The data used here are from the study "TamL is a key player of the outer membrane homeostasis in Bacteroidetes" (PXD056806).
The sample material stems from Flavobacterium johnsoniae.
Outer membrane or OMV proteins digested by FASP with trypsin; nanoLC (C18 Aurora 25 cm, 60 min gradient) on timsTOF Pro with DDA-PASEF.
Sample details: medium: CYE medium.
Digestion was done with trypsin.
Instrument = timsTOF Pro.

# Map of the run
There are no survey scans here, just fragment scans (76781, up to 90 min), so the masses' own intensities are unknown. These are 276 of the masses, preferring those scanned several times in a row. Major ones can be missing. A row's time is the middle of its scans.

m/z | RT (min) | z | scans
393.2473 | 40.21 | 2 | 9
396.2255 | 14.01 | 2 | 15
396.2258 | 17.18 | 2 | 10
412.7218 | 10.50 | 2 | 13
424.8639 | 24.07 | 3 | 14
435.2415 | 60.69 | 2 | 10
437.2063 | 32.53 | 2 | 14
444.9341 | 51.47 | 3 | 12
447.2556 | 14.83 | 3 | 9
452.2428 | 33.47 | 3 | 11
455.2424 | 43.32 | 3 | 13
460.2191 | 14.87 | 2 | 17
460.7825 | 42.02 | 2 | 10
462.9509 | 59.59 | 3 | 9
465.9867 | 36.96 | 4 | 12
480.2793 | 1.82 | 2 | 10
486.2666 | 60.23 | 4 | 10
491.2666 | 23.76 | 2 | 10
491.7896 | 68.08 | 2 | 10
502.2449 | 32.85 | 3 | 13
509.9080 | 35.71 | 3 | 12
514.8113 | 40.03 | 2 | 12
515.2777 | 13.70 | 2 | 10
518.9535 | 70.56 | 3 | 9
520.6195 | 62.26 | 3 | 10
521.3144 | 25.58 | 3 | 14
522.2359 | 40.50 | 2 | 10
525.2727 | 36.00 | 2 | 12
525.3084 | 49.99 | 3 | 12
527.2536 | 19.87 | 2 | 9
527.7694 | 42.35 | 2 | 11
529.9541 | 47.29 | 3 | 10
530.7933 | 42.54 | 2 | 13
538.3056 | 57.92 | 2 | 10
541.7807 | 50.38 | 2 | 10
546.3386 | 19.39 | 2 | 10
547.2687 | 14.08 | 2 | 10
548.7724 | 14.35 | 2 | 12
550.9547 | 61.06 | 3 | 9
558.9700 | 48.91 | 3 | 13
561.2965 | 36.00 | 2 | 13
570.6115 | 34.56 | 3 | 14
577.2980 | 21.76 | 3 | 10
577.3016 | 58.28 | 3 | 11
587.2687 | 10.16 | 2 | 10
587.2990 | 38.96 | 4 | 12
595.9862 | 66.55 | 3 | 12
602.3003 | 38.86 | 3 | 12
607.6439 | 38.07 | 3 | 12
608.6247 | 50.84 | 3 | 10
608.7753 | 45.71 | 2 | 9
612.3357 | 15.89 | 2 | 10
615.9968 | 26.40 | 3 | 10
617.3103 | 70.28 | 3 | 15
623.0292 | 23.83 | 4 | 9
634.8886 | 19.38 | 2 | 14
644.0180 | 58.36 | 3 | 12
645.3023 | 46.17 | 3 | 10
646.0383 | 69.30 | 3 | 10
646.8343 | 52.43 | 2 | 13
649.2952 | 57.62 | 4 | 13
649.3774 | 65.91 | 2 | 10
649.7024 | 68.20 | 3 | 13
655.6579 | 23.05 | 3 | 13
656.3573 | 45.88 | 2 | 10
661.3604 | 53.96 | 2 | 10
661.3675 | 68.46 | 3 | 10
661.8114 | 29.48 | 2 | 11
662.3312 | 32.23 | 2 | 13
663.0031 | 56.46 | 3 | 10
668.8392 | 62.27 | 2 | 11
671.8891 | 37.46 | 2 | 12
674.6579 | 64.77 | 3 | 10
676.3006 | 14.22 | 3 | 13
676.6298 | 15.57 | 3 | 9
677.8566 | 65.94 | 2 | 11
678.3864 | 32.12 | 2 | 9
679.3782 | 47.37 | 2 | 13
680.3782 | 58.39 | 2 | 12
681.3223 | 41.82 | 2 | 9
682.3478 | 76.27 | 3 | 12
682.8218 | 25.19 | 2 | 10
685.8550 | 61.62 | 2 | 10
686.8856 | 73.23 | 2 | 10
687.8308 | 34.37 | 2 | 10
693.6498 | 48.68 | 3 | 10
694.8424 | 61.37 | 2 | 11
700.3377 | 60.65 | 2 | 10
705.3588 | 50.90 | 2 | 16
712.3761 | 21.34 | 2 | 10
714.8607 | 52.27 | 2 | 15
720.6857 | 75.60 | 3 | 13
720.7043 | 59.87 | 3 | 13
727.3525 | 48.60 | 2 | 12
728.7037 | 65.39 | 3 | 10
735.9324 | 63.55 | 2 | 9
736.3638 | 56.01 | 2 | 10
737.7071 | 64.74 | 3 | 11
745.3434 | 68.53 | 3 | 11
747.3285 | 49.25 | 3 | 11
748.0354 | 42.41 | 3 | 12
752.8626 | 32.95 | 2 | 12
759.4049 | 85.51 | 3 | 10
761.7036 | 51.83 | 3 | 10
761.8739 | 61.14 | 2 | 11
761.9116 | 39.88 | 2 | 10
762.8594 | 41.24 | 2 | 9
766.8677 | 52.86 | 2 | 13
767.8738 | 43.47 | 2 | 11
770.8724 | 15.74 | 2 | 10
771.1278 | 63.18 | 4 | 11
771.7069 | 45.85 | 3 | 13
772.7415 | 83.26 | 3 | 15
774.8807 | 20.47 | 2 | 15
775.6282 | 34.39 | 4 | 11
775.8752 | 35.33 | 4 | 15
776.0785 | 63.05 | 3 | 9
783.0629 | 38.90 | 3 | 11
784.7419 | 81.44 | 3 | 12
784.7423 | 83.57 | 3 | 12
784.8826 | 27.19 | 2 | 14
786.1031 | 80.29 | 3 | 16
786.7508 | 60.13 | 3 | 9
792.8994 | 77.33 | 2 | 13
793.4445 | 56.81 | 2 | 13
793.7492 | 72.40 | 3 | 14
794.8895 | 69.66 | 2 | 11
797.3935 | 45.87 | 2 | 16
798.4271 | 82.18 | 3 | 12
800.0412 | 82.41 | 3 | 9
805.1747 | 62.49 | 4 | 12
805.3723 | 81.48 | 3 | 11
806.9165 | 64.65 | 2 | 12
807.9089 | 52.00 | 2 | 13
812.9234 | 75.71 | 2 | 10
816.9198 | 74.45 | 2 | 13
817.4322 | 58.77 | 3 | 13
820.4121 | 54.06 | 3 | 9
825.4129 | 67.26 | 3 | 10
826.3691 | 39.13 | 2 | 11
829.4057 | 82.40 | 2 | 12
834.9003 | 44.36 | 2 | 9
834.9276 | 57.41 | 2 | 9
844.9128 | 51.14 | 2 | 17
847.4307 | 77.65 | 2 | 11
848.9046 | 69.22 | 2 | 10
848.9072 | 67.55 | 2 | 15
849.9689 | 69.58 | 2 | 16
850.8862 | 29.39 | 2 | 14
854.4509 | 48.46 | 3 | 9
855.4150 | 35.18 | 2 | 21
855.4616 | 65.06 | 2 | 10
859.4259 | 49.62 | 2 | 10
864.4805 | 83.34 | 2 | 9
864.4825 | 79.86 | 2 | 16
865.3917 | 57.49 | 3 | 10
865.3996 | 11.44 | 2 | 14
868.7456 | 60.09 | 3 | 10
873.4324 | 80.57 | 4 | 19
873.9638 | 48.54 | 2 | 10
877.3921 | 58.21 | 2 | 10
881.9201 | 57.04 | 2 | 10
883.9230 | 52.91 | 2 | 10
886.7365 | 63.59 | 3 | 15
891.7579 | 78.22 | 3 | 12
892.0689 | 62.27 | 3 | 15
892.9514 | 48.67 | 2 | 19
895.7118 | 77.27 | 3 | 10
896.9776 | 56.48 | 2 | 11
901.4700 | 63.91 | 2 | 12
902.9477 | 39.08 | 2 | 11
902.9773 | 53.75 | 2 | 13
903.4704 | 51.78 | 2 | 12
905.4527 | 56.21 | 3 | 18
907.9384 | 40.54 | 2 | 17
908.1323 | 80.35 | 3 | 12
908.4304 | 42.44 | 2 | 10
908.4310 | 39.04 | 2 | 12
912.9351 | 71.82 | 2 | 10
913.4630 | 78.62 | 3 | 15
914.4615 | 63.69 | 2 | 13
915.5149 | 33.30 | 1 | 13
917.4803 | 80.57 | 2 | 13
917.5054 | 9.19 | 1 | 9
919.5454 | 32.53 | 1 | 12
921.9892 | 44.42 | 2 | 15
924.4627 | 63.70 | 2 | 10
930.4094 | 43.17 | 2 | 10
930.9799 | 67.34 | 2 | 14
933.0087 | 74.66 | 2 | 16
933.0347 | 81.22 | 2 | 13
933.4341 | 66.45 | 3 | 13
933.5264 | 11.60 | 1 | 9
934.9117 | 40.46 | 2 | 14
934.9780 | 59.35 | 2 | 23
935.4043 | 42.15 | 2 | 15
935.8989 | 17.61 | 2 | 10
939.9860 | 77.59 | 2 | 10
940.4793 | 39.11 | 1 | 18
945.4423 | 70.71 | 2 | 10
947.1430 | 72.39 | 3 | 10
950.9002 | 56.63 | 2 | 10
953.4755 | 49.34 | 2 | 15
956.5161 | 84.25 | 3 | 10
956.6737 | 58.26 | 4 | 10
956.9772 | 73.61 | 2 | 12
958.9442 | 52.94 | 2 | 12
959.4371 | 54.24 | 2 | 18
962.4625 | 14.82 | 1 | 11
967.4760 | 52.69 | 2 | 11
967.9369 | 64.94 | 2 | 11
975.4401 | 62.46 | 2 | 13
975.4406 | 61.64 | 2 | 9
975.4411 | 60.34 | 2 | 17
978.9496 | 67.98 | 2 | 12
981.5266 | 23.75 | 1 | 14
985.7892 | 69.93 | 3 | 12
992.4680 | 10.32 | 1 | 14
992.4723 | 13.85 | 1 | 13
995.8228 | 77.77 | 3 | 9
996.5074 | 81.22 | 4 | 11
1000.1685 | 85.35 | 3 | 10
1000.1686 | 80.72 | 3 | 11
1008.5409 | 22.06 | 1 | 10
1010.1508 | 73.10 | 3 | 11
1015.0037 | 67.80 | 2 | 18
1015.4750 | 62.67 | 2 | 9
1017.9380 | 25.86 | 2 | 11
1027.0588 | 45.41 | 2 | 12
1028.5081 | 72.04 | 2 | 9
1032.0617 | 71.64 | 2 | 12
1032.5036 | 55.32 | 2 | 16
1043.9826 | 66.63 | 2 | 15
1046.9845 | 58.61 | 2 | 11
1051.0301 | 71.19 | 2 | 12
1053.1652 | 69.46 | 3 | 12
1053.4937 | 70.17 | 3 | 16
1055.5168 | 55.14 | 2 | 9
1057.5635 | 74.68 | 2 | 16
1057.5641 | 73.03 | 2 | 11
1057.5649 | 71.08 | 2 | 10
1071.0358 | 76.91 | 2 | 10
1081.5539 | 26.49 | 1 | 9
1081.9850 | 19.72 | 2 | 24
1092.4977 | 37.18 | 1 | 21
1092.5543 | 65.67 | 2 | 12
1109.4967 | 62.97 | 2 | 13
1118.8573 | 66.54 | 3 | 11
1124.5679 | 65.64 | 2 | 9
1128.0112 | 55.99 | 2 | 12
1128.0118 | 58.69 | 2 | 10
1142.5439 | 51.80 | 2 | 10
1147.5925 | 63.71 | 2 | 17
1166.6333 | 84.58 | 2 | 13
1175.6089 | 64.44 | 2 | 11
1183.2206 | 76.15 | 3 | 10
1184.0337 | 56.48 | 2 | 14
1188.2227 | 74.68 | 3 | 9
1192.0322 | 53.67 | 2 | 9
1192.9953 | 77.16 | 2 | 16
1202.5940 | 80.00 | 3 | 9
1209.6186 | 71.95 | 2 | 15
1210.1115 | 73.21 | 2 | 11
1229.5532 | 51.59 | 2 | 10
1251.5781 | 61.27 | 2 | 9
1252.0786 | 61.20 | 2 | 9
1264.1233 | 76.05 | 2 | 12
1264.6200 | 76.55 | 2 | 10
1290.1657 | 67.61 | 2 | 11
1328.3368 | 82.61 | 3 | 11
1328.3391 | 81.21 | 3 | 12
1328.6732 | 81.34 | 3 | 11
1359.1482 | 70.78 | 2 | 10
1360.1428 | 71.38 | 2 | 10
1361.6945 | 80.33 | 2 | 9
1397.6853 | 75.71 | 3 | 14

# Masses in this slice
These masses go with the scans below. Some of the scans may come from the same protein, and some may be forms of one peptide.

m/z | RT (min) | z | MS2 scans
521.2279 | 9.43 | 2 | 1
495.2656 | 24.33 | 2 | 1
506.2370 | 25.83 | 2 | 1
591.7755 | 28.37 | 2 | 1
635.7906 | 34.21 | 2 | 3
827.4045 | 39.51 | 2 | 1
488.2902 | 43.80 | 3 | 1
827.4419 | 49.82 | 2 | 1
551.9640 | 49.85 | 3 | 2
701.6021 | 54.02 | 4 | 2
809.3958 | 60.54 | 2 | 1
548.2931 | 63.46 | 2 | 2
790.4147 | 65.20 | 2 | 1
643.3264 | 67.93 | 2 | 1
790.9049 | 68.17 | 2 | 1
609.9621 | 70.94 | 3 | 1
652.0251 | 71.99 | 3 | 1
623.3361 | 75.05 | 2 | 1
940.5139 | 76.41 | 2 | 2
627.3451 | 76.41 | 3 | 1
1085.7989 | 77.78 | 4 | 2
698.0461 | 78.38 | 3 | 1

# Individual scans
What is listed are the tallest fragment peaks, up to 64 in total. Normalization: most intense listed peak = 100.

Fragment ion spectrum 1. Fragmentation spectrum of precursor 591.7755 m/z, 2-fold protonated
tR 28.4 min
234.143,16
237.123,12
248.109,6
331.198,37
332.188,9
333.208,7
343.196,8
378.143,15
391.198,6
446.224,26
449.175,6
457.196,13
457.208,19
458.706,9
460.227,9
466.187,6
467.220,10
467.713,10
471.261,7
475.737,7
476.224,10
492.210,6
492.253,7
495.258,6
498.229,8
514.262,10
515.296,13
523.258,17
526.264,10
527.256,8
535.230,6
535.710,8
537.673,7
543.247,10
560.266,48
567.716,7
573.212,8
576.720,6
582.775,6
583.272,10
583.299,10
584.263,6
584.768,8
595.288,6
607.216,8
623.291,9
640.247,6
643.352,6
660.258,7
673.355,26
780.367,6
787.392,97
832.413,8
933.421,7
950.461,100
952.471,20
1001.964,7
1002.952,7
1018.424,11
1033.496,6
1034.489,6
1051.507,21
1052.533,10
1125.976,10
Call: MTYNLNDPSK
ID confidence: firm
Source protein: Candidate alpha-glucosidase Glycoside hydrolase family 97 (Fjoh_1400, A5FK37)
Assignments: 234.143 is y2, 331.198 is y3, 446.224 is y4, 560.266 is y5, 673.355 is y6, 787.392 is y7, 950.461 is y8, 475.737 is y8 2+, 1051.507 is y9, 526.264 is y9 2+, 623.291 is b5, 543.247 is y5-NH3, 933.421 is y8-NH3, 467.220 is y8-NH3 2+, 1033.496 is y9-H2O, 1034.489 is y9-NH3, 378.143 is b3-H2O, 1018.424 is b9-H2O, 595.288 is a5, 582.775 is precursor-H2O 2+, 583.272 is precursor-NH3 2+, 391.198 is internal YNL, 457.208 is internal NLND

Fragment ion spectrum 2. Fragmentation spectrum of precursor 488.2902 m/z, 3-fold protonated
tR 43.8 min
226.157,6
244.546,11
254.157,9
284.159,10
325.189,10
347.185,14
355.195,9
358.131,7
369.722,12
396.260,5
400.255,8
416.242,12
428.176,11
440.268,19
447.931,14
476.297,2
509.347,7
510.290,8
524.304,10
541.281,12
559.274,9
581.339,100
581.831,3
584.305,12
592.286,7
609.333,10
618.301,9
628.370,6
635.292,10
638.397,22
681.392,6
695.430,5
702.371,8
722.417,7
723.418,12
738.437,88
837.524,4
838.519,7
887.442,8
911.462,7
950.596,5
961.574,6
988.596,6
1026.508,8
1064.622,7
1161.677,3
Call: STIPNLVGQIHKR
ID confidence: good
Source protein: Deoxyadenosine/deoxycytidine kinase (SAMN05444388_101460, A0A1M6QWI6)
Assignments: 440.268 is y3, 738.437 is y6, 369.722 is y6 2+, 950.596 is y8, 1064.622 is y9, 1161.677 is y10, 581.339 is y10 2+, 524.304 is y9-NH3 2+, 284.159 is b3-H2O, 609.333 is b6-NH3

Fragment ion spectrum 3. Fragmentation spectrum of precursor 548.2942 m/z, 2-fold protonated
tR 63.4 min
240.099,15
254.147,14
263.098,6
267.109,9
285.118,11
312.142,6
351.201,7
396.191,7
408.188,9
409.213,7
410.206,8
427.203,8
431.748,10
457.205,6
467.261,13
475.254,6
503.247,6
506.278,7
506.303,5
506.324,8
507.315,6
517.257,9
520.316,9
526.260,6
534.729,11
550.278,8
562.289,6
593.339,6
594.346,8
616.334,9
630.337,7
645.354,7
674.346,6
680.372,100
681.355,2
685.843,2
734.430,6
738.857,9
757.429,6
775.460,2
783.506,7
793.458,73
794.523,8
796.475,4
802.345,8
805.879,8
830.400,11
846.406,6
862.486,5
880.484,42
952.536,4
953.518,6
Call: GSASLSSLFAR
ID confidence: firm
Source protein: TonB-linked outer membrane protein, SusC/RagA family (SAMN05444388_102529, A0A1M5JH18)
Assignments: 506.303 is y4, 593.339 is y5, 680.372 is y6, 793.458 is y7, 880.484 is y8, 503.247 is b6, 775.460 is y7-H2O, 862.486 is y8-H2O, 431.748 is y8-H2O 2+, 467.261 is y9-H2O 2+, 285.118 is b4-H2O, 475.254 is a6

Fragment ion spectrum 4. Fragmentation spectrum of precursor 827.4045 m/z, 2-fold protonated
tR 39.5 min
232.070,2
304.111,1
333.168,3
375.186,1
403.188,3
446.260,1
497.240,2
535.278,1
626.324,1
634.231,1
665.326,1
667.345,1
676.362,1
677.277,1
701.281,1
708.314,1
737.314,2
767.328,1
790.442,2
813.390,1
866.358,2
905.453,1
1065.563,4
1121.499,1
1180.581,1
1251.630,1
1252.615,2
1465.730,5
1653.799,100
Call: STDVADFEKQSIDAK
ID confidence: good
Source protein: Membrane fusion protein, cobalt-zinc-cadmium efflux system (SAMN05444388_1217, A0A1M5VXF2)
Assignments: 446.260 is y4, 1065.563 is y9, 1180.581 is y10, 1251.630 is y11, 626.324 is y11 2+, 1465.730 is y13, 304.111 is b3, 403.188 is b4, 497.240 is b9 2+, 1121.499 is b10, 667.345 is y12-NH3 2+, 1653.799 is precursor

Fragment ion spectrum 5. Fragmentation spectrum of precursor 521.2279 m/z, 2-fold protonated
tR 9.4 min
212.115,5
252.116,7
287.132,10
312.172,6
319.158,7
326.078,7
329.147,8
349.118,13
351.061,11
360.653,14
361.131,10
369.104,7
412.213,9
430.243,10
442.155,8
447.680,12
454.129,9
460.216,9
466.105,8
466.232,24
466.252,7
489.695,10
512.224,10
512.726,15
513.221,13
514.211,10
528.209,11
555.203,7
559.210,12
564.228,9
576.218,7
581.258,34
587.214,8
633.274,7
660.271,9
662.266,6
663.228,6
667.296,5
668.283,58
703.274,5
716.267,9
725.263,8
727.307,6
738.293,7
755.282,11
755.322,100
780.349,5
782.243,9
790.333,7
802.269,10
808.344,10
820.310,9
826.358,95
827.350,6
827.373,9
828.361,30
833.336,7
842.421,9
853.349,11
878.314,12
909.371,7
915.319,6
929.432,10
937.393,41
Call: NTASSDFDGK
ID confidence: firm
Source protein: TonB-linked outer membrane protein, SusC/RagA family (SAMN05444388_102529, A0A1M5JH18)
Assignments: 319.158 is y3, 466.232 is y4, 581.258 is y5, 668.283 is y6, 755.322 is y7, 826.358 is y8, 287.132 is b3, 576.218 is b6, 564.228 is y5-NH3, 738.293 is y7-NH3, 808.344 is y8-H2O, 559.210 is b6-NH3, 820.310 is b8-H2O, 878.314 is b9-NH3, 512.224 is precursor-H2O 2+, 361.131 is internal ASSD

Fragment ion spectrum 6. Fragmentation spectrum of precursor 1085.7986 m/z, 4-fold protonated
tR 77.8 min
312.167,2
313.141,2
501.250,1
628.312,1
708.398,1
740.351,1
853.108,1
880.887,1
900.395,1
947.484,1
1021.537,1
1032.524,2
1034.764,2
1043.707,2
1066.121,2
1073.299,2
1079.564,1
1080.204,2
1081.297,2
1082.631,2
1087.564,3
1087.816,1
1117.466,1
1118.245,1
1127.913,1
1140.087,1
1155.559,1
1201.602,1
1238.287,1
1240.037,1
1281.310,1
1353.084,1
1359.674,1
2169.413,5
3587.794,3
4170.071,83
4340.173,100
Call: unidentified

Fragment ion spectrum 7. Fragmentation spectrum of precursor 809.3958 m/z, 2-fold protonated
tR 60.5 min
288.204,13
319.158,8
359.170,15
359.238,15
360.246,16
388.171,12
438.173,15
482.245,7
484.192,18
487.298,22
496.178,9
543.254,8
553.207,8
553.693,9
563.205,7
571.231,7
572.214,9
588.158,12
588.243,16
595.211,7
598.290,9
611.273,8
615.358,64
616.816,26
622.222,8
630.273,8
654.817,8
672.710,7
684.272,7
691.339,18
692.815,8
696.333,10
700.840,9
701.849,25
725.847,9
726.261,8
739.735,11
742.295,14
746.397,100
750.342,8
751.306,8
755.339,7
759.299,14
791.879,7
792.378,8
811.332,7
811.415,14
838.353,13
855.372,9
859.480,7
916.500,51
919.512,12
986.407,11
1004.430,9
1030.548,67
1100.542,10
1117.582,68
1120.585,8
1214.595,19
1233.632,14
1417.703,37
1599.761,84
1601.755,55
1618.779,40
Call: EAWNSNGLMQQAIR
ID confidence: firm
Source protein: Delta-aminolevulinic acid dehydratase (SAMN05444388_108133, A0A1M5RFL4)
Assignments: 288.204 is y2, 359.238 is y3, 487.298 is y4, 615.358 is y5, 746.397 is y6, 859.480 is y7, 916.500 is y8, 1030.548 is y9, 1117.582 is y10, 1417.703 is y12, 588.243 is b5, 759.299 is b7, 1100.542 is y10-NH3, 1214.595 is y11-NH3, 700.840 is y12-NH3 2+, 684.272 is b6-H2O, 855.372 is b8-NH3, 986.407 is b9-NH3, 359.170 is a3

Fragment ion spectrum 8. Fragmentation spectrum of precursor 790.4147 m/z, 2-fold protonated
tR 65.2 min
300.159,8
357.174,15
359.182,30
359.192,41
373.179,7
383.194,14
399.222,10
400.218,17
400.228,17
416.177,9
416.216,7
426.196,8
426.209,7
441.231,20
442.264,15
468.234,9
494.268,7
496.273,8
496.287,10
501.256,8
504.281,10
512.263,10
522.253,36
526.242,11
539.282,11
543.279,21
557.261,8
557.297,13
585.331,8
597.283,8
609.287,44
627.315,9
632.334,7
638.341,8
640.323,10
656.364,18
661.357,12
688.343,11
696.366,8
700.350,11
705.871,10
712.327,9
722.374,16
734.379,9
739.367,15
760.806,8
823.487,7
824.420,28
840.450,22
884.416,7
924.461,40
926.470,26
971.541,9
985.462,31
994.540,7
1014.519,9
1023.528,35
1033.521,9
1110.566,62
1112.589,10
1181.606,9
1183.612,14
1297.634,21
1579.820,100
Call: LGIDASVTTLSYPDK
ID confidence: firm
Source protein: Membrane fusion protein, cobalt-zinc-cadmium efflux system (SAMN05444388_1217, A0A1M5VXF2)
Assignments: 359.192 is y3, 522.253 is y4, 609.287 is y5, 722.374 is y6, 924.461 is y8, 1023.528 is y9, 512.263 is y9 2+, 1110.566 is y10, 1181.606 is y11, 399.222 is b4, 557.297 is b6, 656.364 is b7, 971.541 is b10, 696.366 is y13-H2O 2+, 539.282 is b6-H2O, 638.341 is b7-H2O, 840.450 is b9-H2O, 1579.820 is precursor, 357.174 is internal GIDA

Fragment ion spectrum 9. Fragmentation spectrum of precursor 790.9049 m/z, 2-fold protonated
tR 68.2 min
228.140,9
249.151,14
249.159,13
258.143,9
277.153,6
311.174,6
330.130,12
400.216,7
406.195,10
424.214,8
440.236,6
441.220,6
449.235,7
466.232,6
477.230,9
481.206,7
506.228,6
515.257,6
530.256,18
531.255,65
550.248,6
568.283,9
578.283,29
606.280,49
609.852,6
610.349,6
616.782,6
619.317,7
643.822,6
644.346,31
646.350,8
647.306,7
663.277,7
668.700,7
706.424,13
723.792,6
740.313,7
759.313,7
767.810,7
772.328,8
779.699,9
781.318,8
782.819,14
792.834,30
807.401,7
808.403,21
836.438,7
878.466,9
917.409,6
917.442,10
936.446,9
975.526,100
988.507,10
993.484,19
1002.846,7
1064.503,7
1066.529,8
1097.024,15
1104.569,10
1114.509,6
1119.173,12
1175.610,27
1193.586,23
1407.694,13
Call: YIEAEPGDFITVAR
ID confidence: good
Source protein: Candidate alpha-glucosidase Glycoside hydrolase family 97 (Fjoh_1400, A5FK37)
Assignments: 706.424 is y6, 878.466 is y8, 975.526 is y9, 1104.569 is y10, 1175.610 is y11, 277.153 is b2, 406.195 is b3, 477.230 is b4, 606.280 is b5, 643.822 is y12-H2O 2+, 249.159 is a2, 578.283 is a5, 330.130 is internal EAE

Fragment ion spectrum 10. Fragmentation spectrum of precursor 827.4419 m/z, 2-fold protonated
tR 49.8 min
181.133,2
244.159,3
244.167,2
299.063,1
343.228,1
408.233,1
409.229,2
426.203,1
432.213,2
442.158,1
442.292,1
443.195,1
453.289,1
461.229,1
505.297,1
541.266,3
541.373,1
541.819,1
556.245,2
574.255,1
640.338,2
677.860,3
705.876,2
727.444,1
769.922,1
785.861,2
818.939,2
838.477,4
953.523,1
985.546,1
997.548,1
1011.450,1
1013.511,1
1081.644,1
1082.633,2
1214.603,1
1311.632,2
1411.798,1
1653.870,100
Call: DALDSAPKEADVVVPK
ID confidence: good
Source protein: Delta-aminolevulinic acid dehydratase (SAMN05444388_108133, A0A1M5RFL4)
Assignments: 244.167 is y2, 343.228 is y3, 541.373 is y5, 727.444 is y7, 1081.644 is y10, 677.860 is y13 2+, 769.922 is y15 2+, 1311.632 is b13, 838.477 is y8-H2O, 818.939 is precursor-NH3 2+, 1653.870 is precursor

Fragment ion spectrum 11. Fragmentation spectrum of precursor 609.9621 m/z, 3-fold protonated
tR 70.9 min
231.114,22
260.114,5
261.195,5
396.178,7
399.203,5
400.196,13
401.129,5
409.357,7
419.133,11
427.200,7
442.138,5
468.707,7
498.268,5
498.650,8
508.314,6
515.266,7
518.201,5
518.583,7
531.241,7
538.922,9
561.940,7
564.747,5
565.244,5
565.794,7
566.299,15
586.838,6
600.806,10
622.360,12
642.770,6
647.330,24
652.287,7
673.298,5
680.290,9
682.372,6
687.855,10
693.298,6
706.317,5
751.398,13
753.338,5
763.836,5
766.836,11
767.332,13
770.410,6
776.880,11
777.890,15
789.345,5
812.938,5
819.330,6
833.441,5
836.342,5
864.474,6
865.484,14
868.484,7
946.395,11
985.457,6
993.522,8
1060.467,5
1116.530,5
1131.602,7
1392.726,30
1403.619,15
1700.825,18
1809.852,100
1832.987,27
Call: QFC[Carbamidomethyl]VYHEIENTFIK
ID confidence: firm
Source protein: MerR family transcriptional regulator (BKM63_12760, A0A1J7BRS2)
Assignments: 508.314 is y4, 622.360 is y5, 751.398 is y6, 864.474 is y7, 993.522 is y8, 565.794 is y9 2+, 647.330 is y10 2+, 1392.726 is y11, 776.880 is y12 2+, 687.855 is y11-H2O 2+, 419.133 is b3-NH3, 518.201 is b4-NH3, 680.290 is b5-H2O, 946.395 is b7-H2O, 1060.467 is b8-NH3, 652.287 is b10-NH3 2+, 1403.619 is b11-H2O, 400.196 is internal VYH

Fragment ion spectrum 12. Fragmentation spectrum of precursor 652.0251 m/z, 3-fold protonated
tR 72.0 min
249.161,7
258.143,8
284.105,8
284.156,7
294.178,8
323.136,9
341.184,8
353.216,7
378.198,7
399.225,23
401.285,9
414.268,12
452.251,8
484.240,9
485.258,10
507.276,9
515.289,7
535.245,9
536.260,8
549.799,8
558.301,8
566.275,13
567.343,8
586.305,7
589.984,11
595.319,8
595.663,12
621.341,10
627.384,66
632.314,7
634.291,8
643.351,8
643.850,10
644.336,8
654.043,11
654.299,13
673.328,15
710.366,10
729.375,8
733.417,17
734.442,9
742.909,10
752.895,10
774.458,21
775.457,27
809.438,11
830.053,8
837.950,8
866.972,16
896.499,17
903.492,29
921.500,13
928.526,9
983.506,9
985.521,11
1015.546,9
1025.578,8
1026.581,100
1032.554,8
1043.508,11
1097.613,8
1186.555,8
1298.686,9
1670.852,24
Compared with scan 8, this peptide measures about 374.24 Da heavier. The peaks in common include that scan's b4. Shifted by that mass: scan 8's y3 to 733.417 (y6 here), y4 to 896.499 (y7 here), y5 to 983.506 (y8 here), y8 to 1298.686 (y11 here).
Call: LGIDASVTTLSYPDKVFK
ID confidence: good
Source protein: Membrane fusion protein, cobalt-zinc-cadmium efflux system (SAMN05444388_1217, A0A1M5VXF2)
Assignments: 294.178 is y2, 733.417 is y6, 896.499 is y7, 983.506 is y8, 1298.686 is y11, 742.909 is y13 2+, 1670.852 is y15, 595.319 is y16 3+, 399.225 is b4, 452.251 is b5-H2O

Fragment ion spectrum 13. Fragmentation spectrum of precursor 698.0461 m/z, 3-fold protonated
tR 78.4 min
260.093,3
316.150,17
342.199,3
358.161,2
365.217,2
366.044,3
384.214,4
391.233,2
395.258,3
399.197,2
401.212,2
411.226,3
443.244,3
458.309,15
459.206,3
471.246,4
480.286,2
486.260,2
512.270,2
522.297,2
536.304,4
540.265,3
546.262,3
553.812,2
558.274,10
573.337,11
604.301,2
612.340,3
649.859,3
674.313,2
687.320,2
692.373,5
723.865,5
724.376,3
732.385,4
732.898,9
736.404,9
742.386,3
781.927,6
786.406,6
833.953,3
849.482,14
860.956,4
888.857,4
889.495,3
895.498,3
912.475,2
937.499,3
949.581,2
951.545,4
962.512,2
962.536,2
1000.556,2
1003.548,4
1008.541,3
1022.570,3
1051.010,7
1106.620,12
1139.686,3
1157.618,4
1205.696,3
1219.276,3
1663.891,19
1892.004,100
Call: SIDLTVEEVKELYDLGIR
ID confidence: firm
Source protein: Delta-aminolevulinic acid dehydratase (SAMN05444388_108133, A0A1M5RFL4)
Assignments: 458.309 is y4, 573.337 is y5, 736.404 is y6, 849.482 is y7, 1106.620 is y9, 553.812 is y9 2+, 1205.696 is y10, 732.385 is y12 2+, 781.927 is y13 2+, 1663.891 is y14, 1892.004 is y16, 316.150 is b3, 937.499 is y16-H2O 2+, 411.226 is b4-H2O, 512.270 is b5-H2O, 692.373 is precursor-NH3 3+, 358.161 is internal VEE, 459.206 is internal TVEE, 486.260 is internal EEVK

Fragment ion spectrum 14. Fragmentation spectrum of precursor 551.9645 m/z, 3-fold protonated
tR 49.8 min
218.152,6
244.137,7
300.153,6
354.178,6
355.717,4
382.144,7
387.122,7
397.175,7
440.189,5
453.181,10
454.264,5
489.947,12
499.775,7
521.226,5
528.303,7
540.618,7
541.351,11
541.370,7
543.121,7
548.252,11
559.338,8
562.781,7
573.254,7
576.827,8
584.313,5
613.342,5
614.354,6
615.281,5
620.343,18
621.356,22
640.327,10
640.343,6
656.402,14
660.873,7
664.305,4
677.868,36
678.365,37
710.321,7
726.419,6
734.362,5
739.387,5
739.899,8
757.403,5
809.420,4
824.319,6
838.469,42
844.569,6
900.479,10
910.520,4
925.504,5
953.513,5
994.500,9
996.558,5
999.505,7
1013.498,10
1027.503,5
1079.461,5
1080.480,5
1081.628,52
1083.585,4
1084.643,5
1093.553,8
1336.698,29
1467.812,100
Same neutral mass as scan 10, in a different charge state and at about the same time. Recurring here: scan 10's y5, y10 and y13 2+.
Call: DALDSAPKEADVVVPK
ID confidence: good
Source protein: Delta-aminolevulinic acid dehydratase (SAMN05444388_108133, A0A1M5RFL4)
Assignments: 541.370 is y5, 656.402 is y6, 1081.628 is y10, 576.827 is y11 2+, 620.343 is y12 2+, 677.868 is y13 2+, 1467.812 is y14, 300.153 is b3, 573.254 is b6, 838.469 is y8-H2O, 1336.698 is y13-H2O, 397.175 is b4-H2O, 548.252 is b11-H2O 2+, 640.327 is internal PKEADV, 678.365 is y13 2+ 13C

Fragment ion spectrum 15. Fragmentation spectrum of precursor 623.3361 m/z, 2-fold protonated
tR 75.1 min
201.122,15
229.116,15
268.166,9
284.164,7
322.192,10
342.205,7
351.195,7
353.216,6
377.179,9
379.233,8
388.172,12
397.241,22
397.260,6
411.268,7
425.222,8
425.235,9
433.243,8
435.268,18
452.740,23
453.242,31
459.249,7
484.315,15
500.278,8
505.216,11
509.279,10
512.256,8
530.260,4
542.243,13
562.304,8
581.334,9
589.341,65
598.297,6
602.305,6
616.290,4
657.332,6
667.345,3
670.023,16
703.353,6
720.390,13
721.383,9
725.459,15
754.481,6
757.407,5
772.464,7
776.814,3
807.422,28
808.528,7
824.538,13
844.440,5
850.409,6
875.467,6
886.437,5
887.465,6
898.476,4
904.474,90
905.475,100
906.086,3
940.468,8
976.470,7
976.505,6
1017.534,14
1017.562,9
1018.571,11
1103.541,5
Call: VEIPSMPGIFR
ID confidence: firm
Source protein: Delta-aminolevulinic acid dehydratase (SAMN05444388_108133, A0A1M5RFL4)
Assignments: 322.192 is y2, 435.268 is y3, 589.341 is y5, 720.390 is y6, 807.422 is y7, 904.474 is y8, 452.740 is y8 2+, 1017.562 is y9, 509.279 is y9 2+, 229.116 is b2, 342.205 is b3, 657.332 is b6, 703.353 is y6-NH3, 500.278 is y9-H2O 2+, 201.122 is a2, 268.166 is internal PGI, 905.475 is y8 13C

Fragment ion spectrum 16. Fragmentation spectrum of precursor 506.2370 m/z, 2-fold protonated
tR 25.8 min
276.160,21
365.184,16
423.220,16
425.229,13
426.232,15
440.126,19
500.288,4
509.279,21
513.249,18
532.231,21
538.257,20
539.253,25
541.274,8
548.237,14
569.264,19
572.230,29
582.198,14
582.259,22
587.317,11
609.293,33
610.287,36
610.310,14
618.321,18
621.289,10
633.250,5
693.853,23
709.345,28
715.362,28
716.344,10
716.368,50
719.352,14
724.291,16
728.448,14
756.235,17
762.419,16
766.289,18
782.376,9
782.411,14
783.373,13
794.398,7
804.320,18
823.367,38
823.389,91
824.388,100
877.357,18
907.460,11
Relative to scan 4, this peptide measures about 642.33 Da lighter. Shifted by that mass: scan 4's y9 to 423.220 (y3 here), y10 to 538.257 (y4 here), y11 to 609.293 (y5 here), y13 to 823.389 (y7 here).
Call: STDVADFEK
ID confidence: firm
Source protein: Membrane fusion protein, cobalt-zinc-cadmium efflux system (SAMN05444388_1217, A0A1M5VXF2)
Assignments: 276.160 is y2, 423.220 is y3, 538.257 is y4, 609.293 is y5, 823.389 is y7

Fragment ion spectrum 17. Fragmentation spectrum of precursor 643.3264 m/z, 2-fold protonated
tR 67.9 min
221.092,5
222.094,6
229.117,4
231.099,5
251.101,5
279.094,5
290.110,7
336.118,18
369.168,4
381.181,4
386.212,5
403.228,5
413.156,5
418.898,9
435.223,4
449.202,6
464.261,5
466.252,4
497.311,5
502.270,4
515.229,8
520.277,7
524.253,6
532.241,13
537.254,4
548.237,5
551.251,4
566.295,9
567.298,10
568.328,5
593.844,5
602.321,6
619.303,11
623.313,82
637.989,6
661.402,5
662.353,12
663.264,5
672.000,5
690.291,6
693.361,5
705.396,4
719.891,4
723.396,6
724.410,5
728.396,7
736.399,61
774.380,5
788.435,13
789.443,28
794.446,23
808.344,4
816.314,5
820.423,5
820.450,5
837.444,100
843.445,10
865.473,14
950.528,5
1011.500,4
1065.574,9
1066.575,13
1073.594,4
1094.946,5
Call: GYDITLGYDLR
ID confidence: firm
Source protein: TonB-linked outer membrane protein, SusC/RagA family (SAMN05444388_102529, A0A1M5JH18)
Assignments: 403.228 is y3, 566.295 is y4, 623.313 is y5, 736.399 is y6, 837.444 is y7, 950.528 is y8, 221.092 is b2, 336.118 is b3, 449.202 is b4, 820.423 is y7-NH3, 532.241 is b5-H2O, 229.117 is internal DI, 435.223 is internal TLGY

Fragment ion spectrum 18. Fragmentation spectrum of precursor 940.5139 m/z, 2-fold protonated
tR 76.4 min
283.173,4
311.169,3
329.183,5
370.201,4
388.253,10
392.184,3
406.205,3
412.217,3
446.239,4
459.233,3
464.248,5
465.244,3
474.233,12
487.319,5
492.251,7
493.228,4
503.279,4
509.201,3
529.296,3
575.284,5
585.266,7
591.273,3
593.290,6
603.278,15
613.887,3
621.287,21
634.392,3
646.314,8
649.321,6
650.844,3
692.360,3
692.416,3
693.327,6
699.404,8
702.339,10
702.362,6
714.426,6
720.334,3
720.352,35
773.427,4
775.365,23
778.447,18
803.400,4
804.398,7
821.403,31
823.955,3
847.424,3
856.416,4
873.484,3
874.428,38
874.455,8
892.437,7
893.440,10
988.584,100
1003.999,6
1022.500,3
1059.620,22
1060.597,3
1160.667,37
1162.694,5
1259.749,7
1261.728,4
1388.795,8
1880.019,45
Call: AGSIYEVTAPISGFVIQK
ID confidence: firm
Source protein: Membrane fusion protein, cobalt-zinc-cadmium efflux system (SAMN05444388_1217, A0A1M5VXF2)
Assignments: 388.253 is y3, 487.319 is y4, 634.392 is y5, 778.447 is y7, 988.584 is y9, 1059.620 is y10, 1160.667 is y11, 1259.749 is y12, 1388.795 is y13, 329.183 is b4, 492.251 is b5, 621.287 is b6, 720.352 is b7, 821.403 is b8, 892.437 is b9, 823.955 is y15-H2O 2+, 311.169 is b4-H2O, 474.233 is b5-H2O, 603.278 is b6-H2O, 702.339 is b7-H2O, 803.400 is b8-H2O, 874.428 is b9-H2O, 464.248 is a5, 593.290 is a6, 692.360 is a7, 1880.019 is precursor, 392.184 is internal YEV, 493.228 is internal SIYE

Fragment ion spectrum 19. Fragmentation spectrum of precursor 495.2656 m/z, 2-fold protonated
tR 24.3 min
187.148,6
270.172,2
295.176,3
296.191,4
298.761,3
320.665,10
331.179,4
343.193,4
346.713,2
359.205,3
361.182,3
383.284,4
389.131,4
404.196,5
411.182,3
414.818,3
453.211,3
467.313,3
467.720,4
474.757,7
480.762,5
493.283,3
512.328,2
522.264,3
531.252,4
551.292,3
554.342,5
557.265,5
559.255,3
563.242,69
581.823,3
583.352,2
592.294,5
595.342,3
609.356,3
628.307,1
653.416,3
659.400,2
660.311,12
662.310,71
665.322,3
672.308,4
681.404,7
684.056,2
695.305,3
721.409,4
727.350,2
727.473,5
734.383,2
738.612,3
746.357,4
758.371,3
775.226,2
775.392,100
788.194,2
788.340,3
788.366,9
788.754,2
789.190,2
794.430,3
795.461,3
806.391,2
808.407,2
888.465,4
Call: TIIVSDDAR
ID confidence: firm
Source protein: Candidate alpha-glucosidase Glycoside hydrolase family 97 (Fjoh_1400, A5FK37)
Assignments: 361.182 is y3, 563.242 is y5, 662.310 is y6, 775.392 is y7, 758.371 is y7-NH3, 389.131 is internal SDDA

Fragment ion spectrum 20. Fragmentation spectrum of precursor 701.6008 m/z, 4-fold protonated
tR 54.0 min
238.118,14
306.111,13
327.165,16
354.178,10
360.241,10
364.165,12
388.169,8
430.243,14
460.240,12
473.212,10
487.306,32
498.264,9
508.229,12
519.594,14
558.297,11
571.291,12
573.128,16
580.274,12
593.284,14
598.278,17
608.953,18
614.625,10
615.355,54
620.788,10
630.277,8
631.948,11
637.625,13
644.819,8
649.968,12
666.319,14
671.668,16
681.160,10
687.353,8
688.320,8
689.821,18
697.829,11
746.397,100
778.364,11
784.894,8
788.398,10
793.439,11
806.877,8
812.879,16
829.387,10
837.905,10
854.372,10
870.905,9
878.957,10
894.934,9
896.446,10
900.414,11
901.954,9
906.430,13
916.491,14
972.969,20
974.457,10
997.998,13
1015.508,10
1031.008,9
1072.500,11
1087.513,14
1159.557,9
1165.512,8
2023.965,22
Compared with scan 7, the neutral mass is about 1185.60 Da heavier. The peaks in common include scan 7's y4, y5, y6 and y8.
Call: VSENLKDNTGKEAWNSNGLMQQAIR
ID confidence: good
Source protein: Delta-aminolevulinic acid dehydratase (SAMN05444388_108133, A0A1M5RFL4)
Assignments: 487.306 is y4, 615.355 is y5, 746.397 is y6, 430.243 is y7 2+, 916.491 is y8, 901.954 is y16 2+, 972.969 is b18 2+, 778.364 is b14-NH3 2+

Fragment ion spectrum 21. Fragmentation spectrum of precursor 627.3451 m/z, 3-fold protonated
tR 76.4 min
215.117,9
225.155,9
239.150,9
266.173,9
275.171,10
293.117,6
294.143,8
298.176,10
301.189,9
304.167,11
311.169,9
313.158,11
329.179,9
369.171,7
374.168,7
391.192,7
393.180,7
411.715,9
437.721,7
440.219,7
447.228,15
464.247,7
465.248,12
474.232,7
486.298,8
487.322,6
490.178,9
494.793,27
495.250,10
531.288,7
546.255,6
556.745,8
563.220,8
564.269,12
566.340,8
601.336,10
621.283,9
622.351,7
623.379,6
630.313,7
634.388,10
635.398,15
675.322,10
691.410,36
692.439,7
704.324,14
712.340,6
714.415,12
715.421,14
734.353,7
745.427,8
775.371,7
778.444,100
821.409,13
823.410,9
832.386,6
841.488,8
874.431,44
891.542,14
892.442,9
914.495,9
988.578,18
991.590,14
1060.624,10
Same neutral mass as scan 18, in a different charge state and at about the same time. Shared peaks include that scan's b4, b6, b8, b9, y4, y5, y7 and y9.
Call: AGSIYEVTAPISGFVIQK
ID confidence: firm
Source protein: Membrane fusion protein, cobalt-zinc-cadmium efflux system (SAMN05444388_1217, A0A1M5VXF2)
Assignments: 275.171 is y2, 487.322 is y4, 634.388 is y5, 691.410 is y6, 778.444 is y7, 891.542 is y8, 988.578 is y9, 494.793 is y9 2+, 329.179 is b4, 621.283 is b6, 821.409 is b8, 892.442 is b9, 311.169 is b4-H2O, 474.232 is b5-H2O, 874.431 is b9-H2O, 301.189 is a4, 298.176 is internal PIS, 304.167 is internal GFV, 601.336 is internal PISGFV

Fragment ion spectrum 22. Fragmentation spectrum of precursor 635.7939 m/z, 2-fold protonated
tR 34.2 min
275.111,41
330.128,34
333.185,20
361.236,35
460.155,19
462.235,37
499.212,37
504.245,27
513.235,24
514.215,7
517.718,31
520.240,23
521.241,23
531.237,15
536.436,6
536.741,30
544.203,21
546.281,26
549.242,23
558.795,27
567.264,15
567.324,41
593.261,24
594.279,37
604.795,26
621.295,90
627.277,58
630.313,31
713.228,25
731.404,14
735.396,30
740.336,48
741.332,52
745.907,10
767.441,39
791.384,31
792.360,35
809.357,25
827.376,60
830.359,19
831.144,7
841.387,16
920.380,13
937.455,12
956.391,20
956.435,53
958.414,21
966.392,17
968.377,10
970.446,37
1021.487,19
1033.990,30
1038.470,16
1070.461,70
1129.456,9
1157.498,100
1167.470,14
Call: LSNESFMEGTR
ID confidence: firm
Source protein: TonB-linked outer membrane protein, SusC/RagA family (SAMN05444388_102529, A0A1M5JH18)
Assignments: 333.185 is y3, 462.235 is y4, 593.261 is y5, 740.336 is y6, 827.376 is y7, 1070.461 is y9, 1157.498 is y10, 531.237 is b5, 809.357 is b7, 513.235 is b5-H2O, 514.215 is b5-NH3, 920.380 is b8-H2O, 627.277 is precursor-NH3 2+

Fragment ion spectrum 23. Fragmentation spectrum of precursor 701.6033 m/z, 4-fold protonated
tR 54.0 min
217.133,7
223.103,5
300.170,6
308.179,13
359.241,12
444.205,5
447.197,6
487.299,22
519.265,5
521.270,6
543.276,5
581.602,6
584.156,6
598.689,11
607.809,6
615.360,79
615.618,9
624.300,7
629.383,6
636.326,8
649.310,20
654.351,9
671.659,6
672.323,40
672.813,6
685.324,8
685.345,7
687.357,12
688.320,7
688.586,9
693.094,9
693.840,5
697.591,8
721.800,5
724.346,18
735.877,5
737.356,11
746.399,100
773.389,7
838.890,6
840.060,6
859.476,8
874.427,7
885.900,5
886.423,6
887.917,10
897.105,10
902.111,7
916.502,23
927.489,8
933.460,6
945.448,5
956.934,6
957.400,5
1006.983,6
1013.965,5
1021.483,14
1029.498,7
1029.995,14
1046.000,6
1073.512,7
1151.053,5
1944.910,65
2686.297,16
The same precursor as scan 20 and at about the same time. Shared peaks include that scan's y4, y5, y6 and y8.
Call: VSENLKDNTGKEAWNSNGLMQQAIR
ID confidence: good
Source protein: Delta-aminolevulinic acid dehydratase (SAMN05444388_108133, A0A1M5RFL4)
Assignments: 359.241 is y3, 487.299 is y4, 615.360 is y5, 308.179 is y5 2+, 746.399 is y6, 859.476 is y7, 916.502 is y8, 902.111 is y24 3+, 543.276 is b5, 693.840 is b13 2+, 1944.910 is b18, 1029.498 is b19 2+, 607.809 is y11-NH3 2+, 735.877 is y13-H2O 2+, 2686.297 is y24-H2O, 654.351 is b6-NH3, 685.324 is b13-NH3 2+, 1029.995 is b19 2+ 13C

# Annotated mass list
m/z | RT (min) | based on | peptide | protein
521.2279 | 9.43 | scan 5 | NTASSDFDGK | TonB-linked outer membrane protein, SusC/RagA family (A0A1M5JH18)
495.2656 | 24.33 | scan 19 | TIIVSDDAR | Candidate alpha-glucosidase Glycoside hydrolase family 97 (A5FK37)
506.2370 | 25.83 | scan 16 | STDVADFEK | Membrane fusion protein, cobalt-zinc-cadmium efflux system (A0A1M5VXF2)
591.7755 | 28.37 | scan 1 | MTYNLNDPSK | Candidate alpha-glucosidase Glycoside hydrolase family 97 (A5FK37)
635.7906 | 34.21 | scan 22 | LSNESFMEGTR | TonB-linked outer membrane protein, SusC/RagA family (A0A1M5JH18)
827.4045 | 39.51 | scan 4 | STDVADFEKQSIDAK | Membrane fusion protein, cobalt-zinc-cadmium efflux system (A0A1M5VXF2)
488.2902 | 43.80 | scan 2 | STIPNLVGQIHKR | Deoxyadenosine/deoxycytidine kinase (A0A1M6QWI6)
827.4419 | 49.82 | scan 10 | DALDSAPKEADVVVPK | Delta-aminolevulinic acid dehydratase (A0A1M5RFL4)
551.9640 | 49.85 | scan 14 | DALDSAPKEADVVVPK | Delta-aminolevulinic acid dehydratase (A0A1M5RFL4)
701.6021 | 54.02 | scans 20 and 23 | VSENLKDNTGKEAWNSNGLMQQAIR | Delta-aminolevulinic acid dehydratase (A0A1M5RFL4)
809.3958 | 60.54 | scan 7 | EAWNSNGLMQQAIR | Delta-aminolevulinic acid dehydratase (A0A1M5RFL4)
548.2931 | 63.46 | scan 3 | GSASLSSLFAR | TonB-linked outer membrane protein, SusC/RagA family (A0A1M5JH18)
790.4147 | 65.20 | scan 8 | LGIDASVTTLSYPDK | Membrane fusion protein, cobalt-zinc-cadmium efflux system (A0A1M5VXF2)
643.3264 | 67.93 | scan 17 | GYDITLGYDLR | TonB-linked outer membrane protein, SusC/RagA family (A0A1M5JH18)
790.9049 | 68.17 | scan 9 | YIEAEPGDFITVAR | Candidate alpha-glucosidase Glycoside hydrolase family 97 (A5FK37)
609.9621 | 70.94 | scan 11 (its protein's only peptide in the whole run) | QFC[Carbamidomethyl]VYHEIENTFIK | MerR family transcriptional regulator (A0A1J7BRS2) (rests on one peptide)
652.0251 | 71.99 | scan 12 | LGIDASVTTLSYPDKVFK | Membrane fusion protein, cobalt-zinc-cadmium efflux system (A0A1M5VXF2)
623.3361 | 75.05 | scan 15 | VEIPSMPGIFR | Delta-aminolevulinic acid dehydratase (A0A1M5RFL4)
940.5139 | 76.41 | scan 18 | AGSIYEVTAPISGFVIQK | Membrane fusion protein, cobalt-zinc-cadmium efflux system (A0A1M5VXF2)
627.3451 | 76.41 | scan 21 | AGSIYEVTAPISGFVIQK | Membrane fusion protein, cobalt-zinc-cadmium efflux system (A0A1M5VXF2)
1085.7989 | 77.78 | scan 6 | not assigned | -
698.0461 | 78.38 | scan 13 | SIDLTVEEVKELYDLGIR | Delta-aminolevulinic acid dehydratase (A0A1M5RFL4)

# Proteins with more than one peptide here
- Scans 1, 9 and 19: 3 peptides of Candidate alpha-glucosidase Glycoside hydrolase family 97 (Fjoh_1400, A5FK37). These scans cover residues 268-276, 283-292 and 606-619 of its 704 residues.
- Scans 3, 5, 17 and 22: 4 peptides of TonB-linked outer membrane protein, SusC/RagA family (SAMN05444388_102529, A0A1M5JH18). These scans cover residues 57-66, 584-594, 637-647 and 766-776 of its 1059 residues.
- Scans 4, 8, 12, 16, 18 and 21: 5 peptides of Membrane fusion protein, cobalt-zinc-cadmium efflux system (SAMN05444388_1217, A0A1M5VXF2). These scans cover residues 102-116, 171-188 and 229-246 of its 361 residues.
- Scans 7, 10, 13, 14, 15, 20 and 23: 5 peptides of Delta-aminolevulinic acid dehydratase (SAMN05444388_108133, A0A1M5RFL4). These scans cover residues 44-54, 56-73, 81-105 and 207-222 of its 331 residues.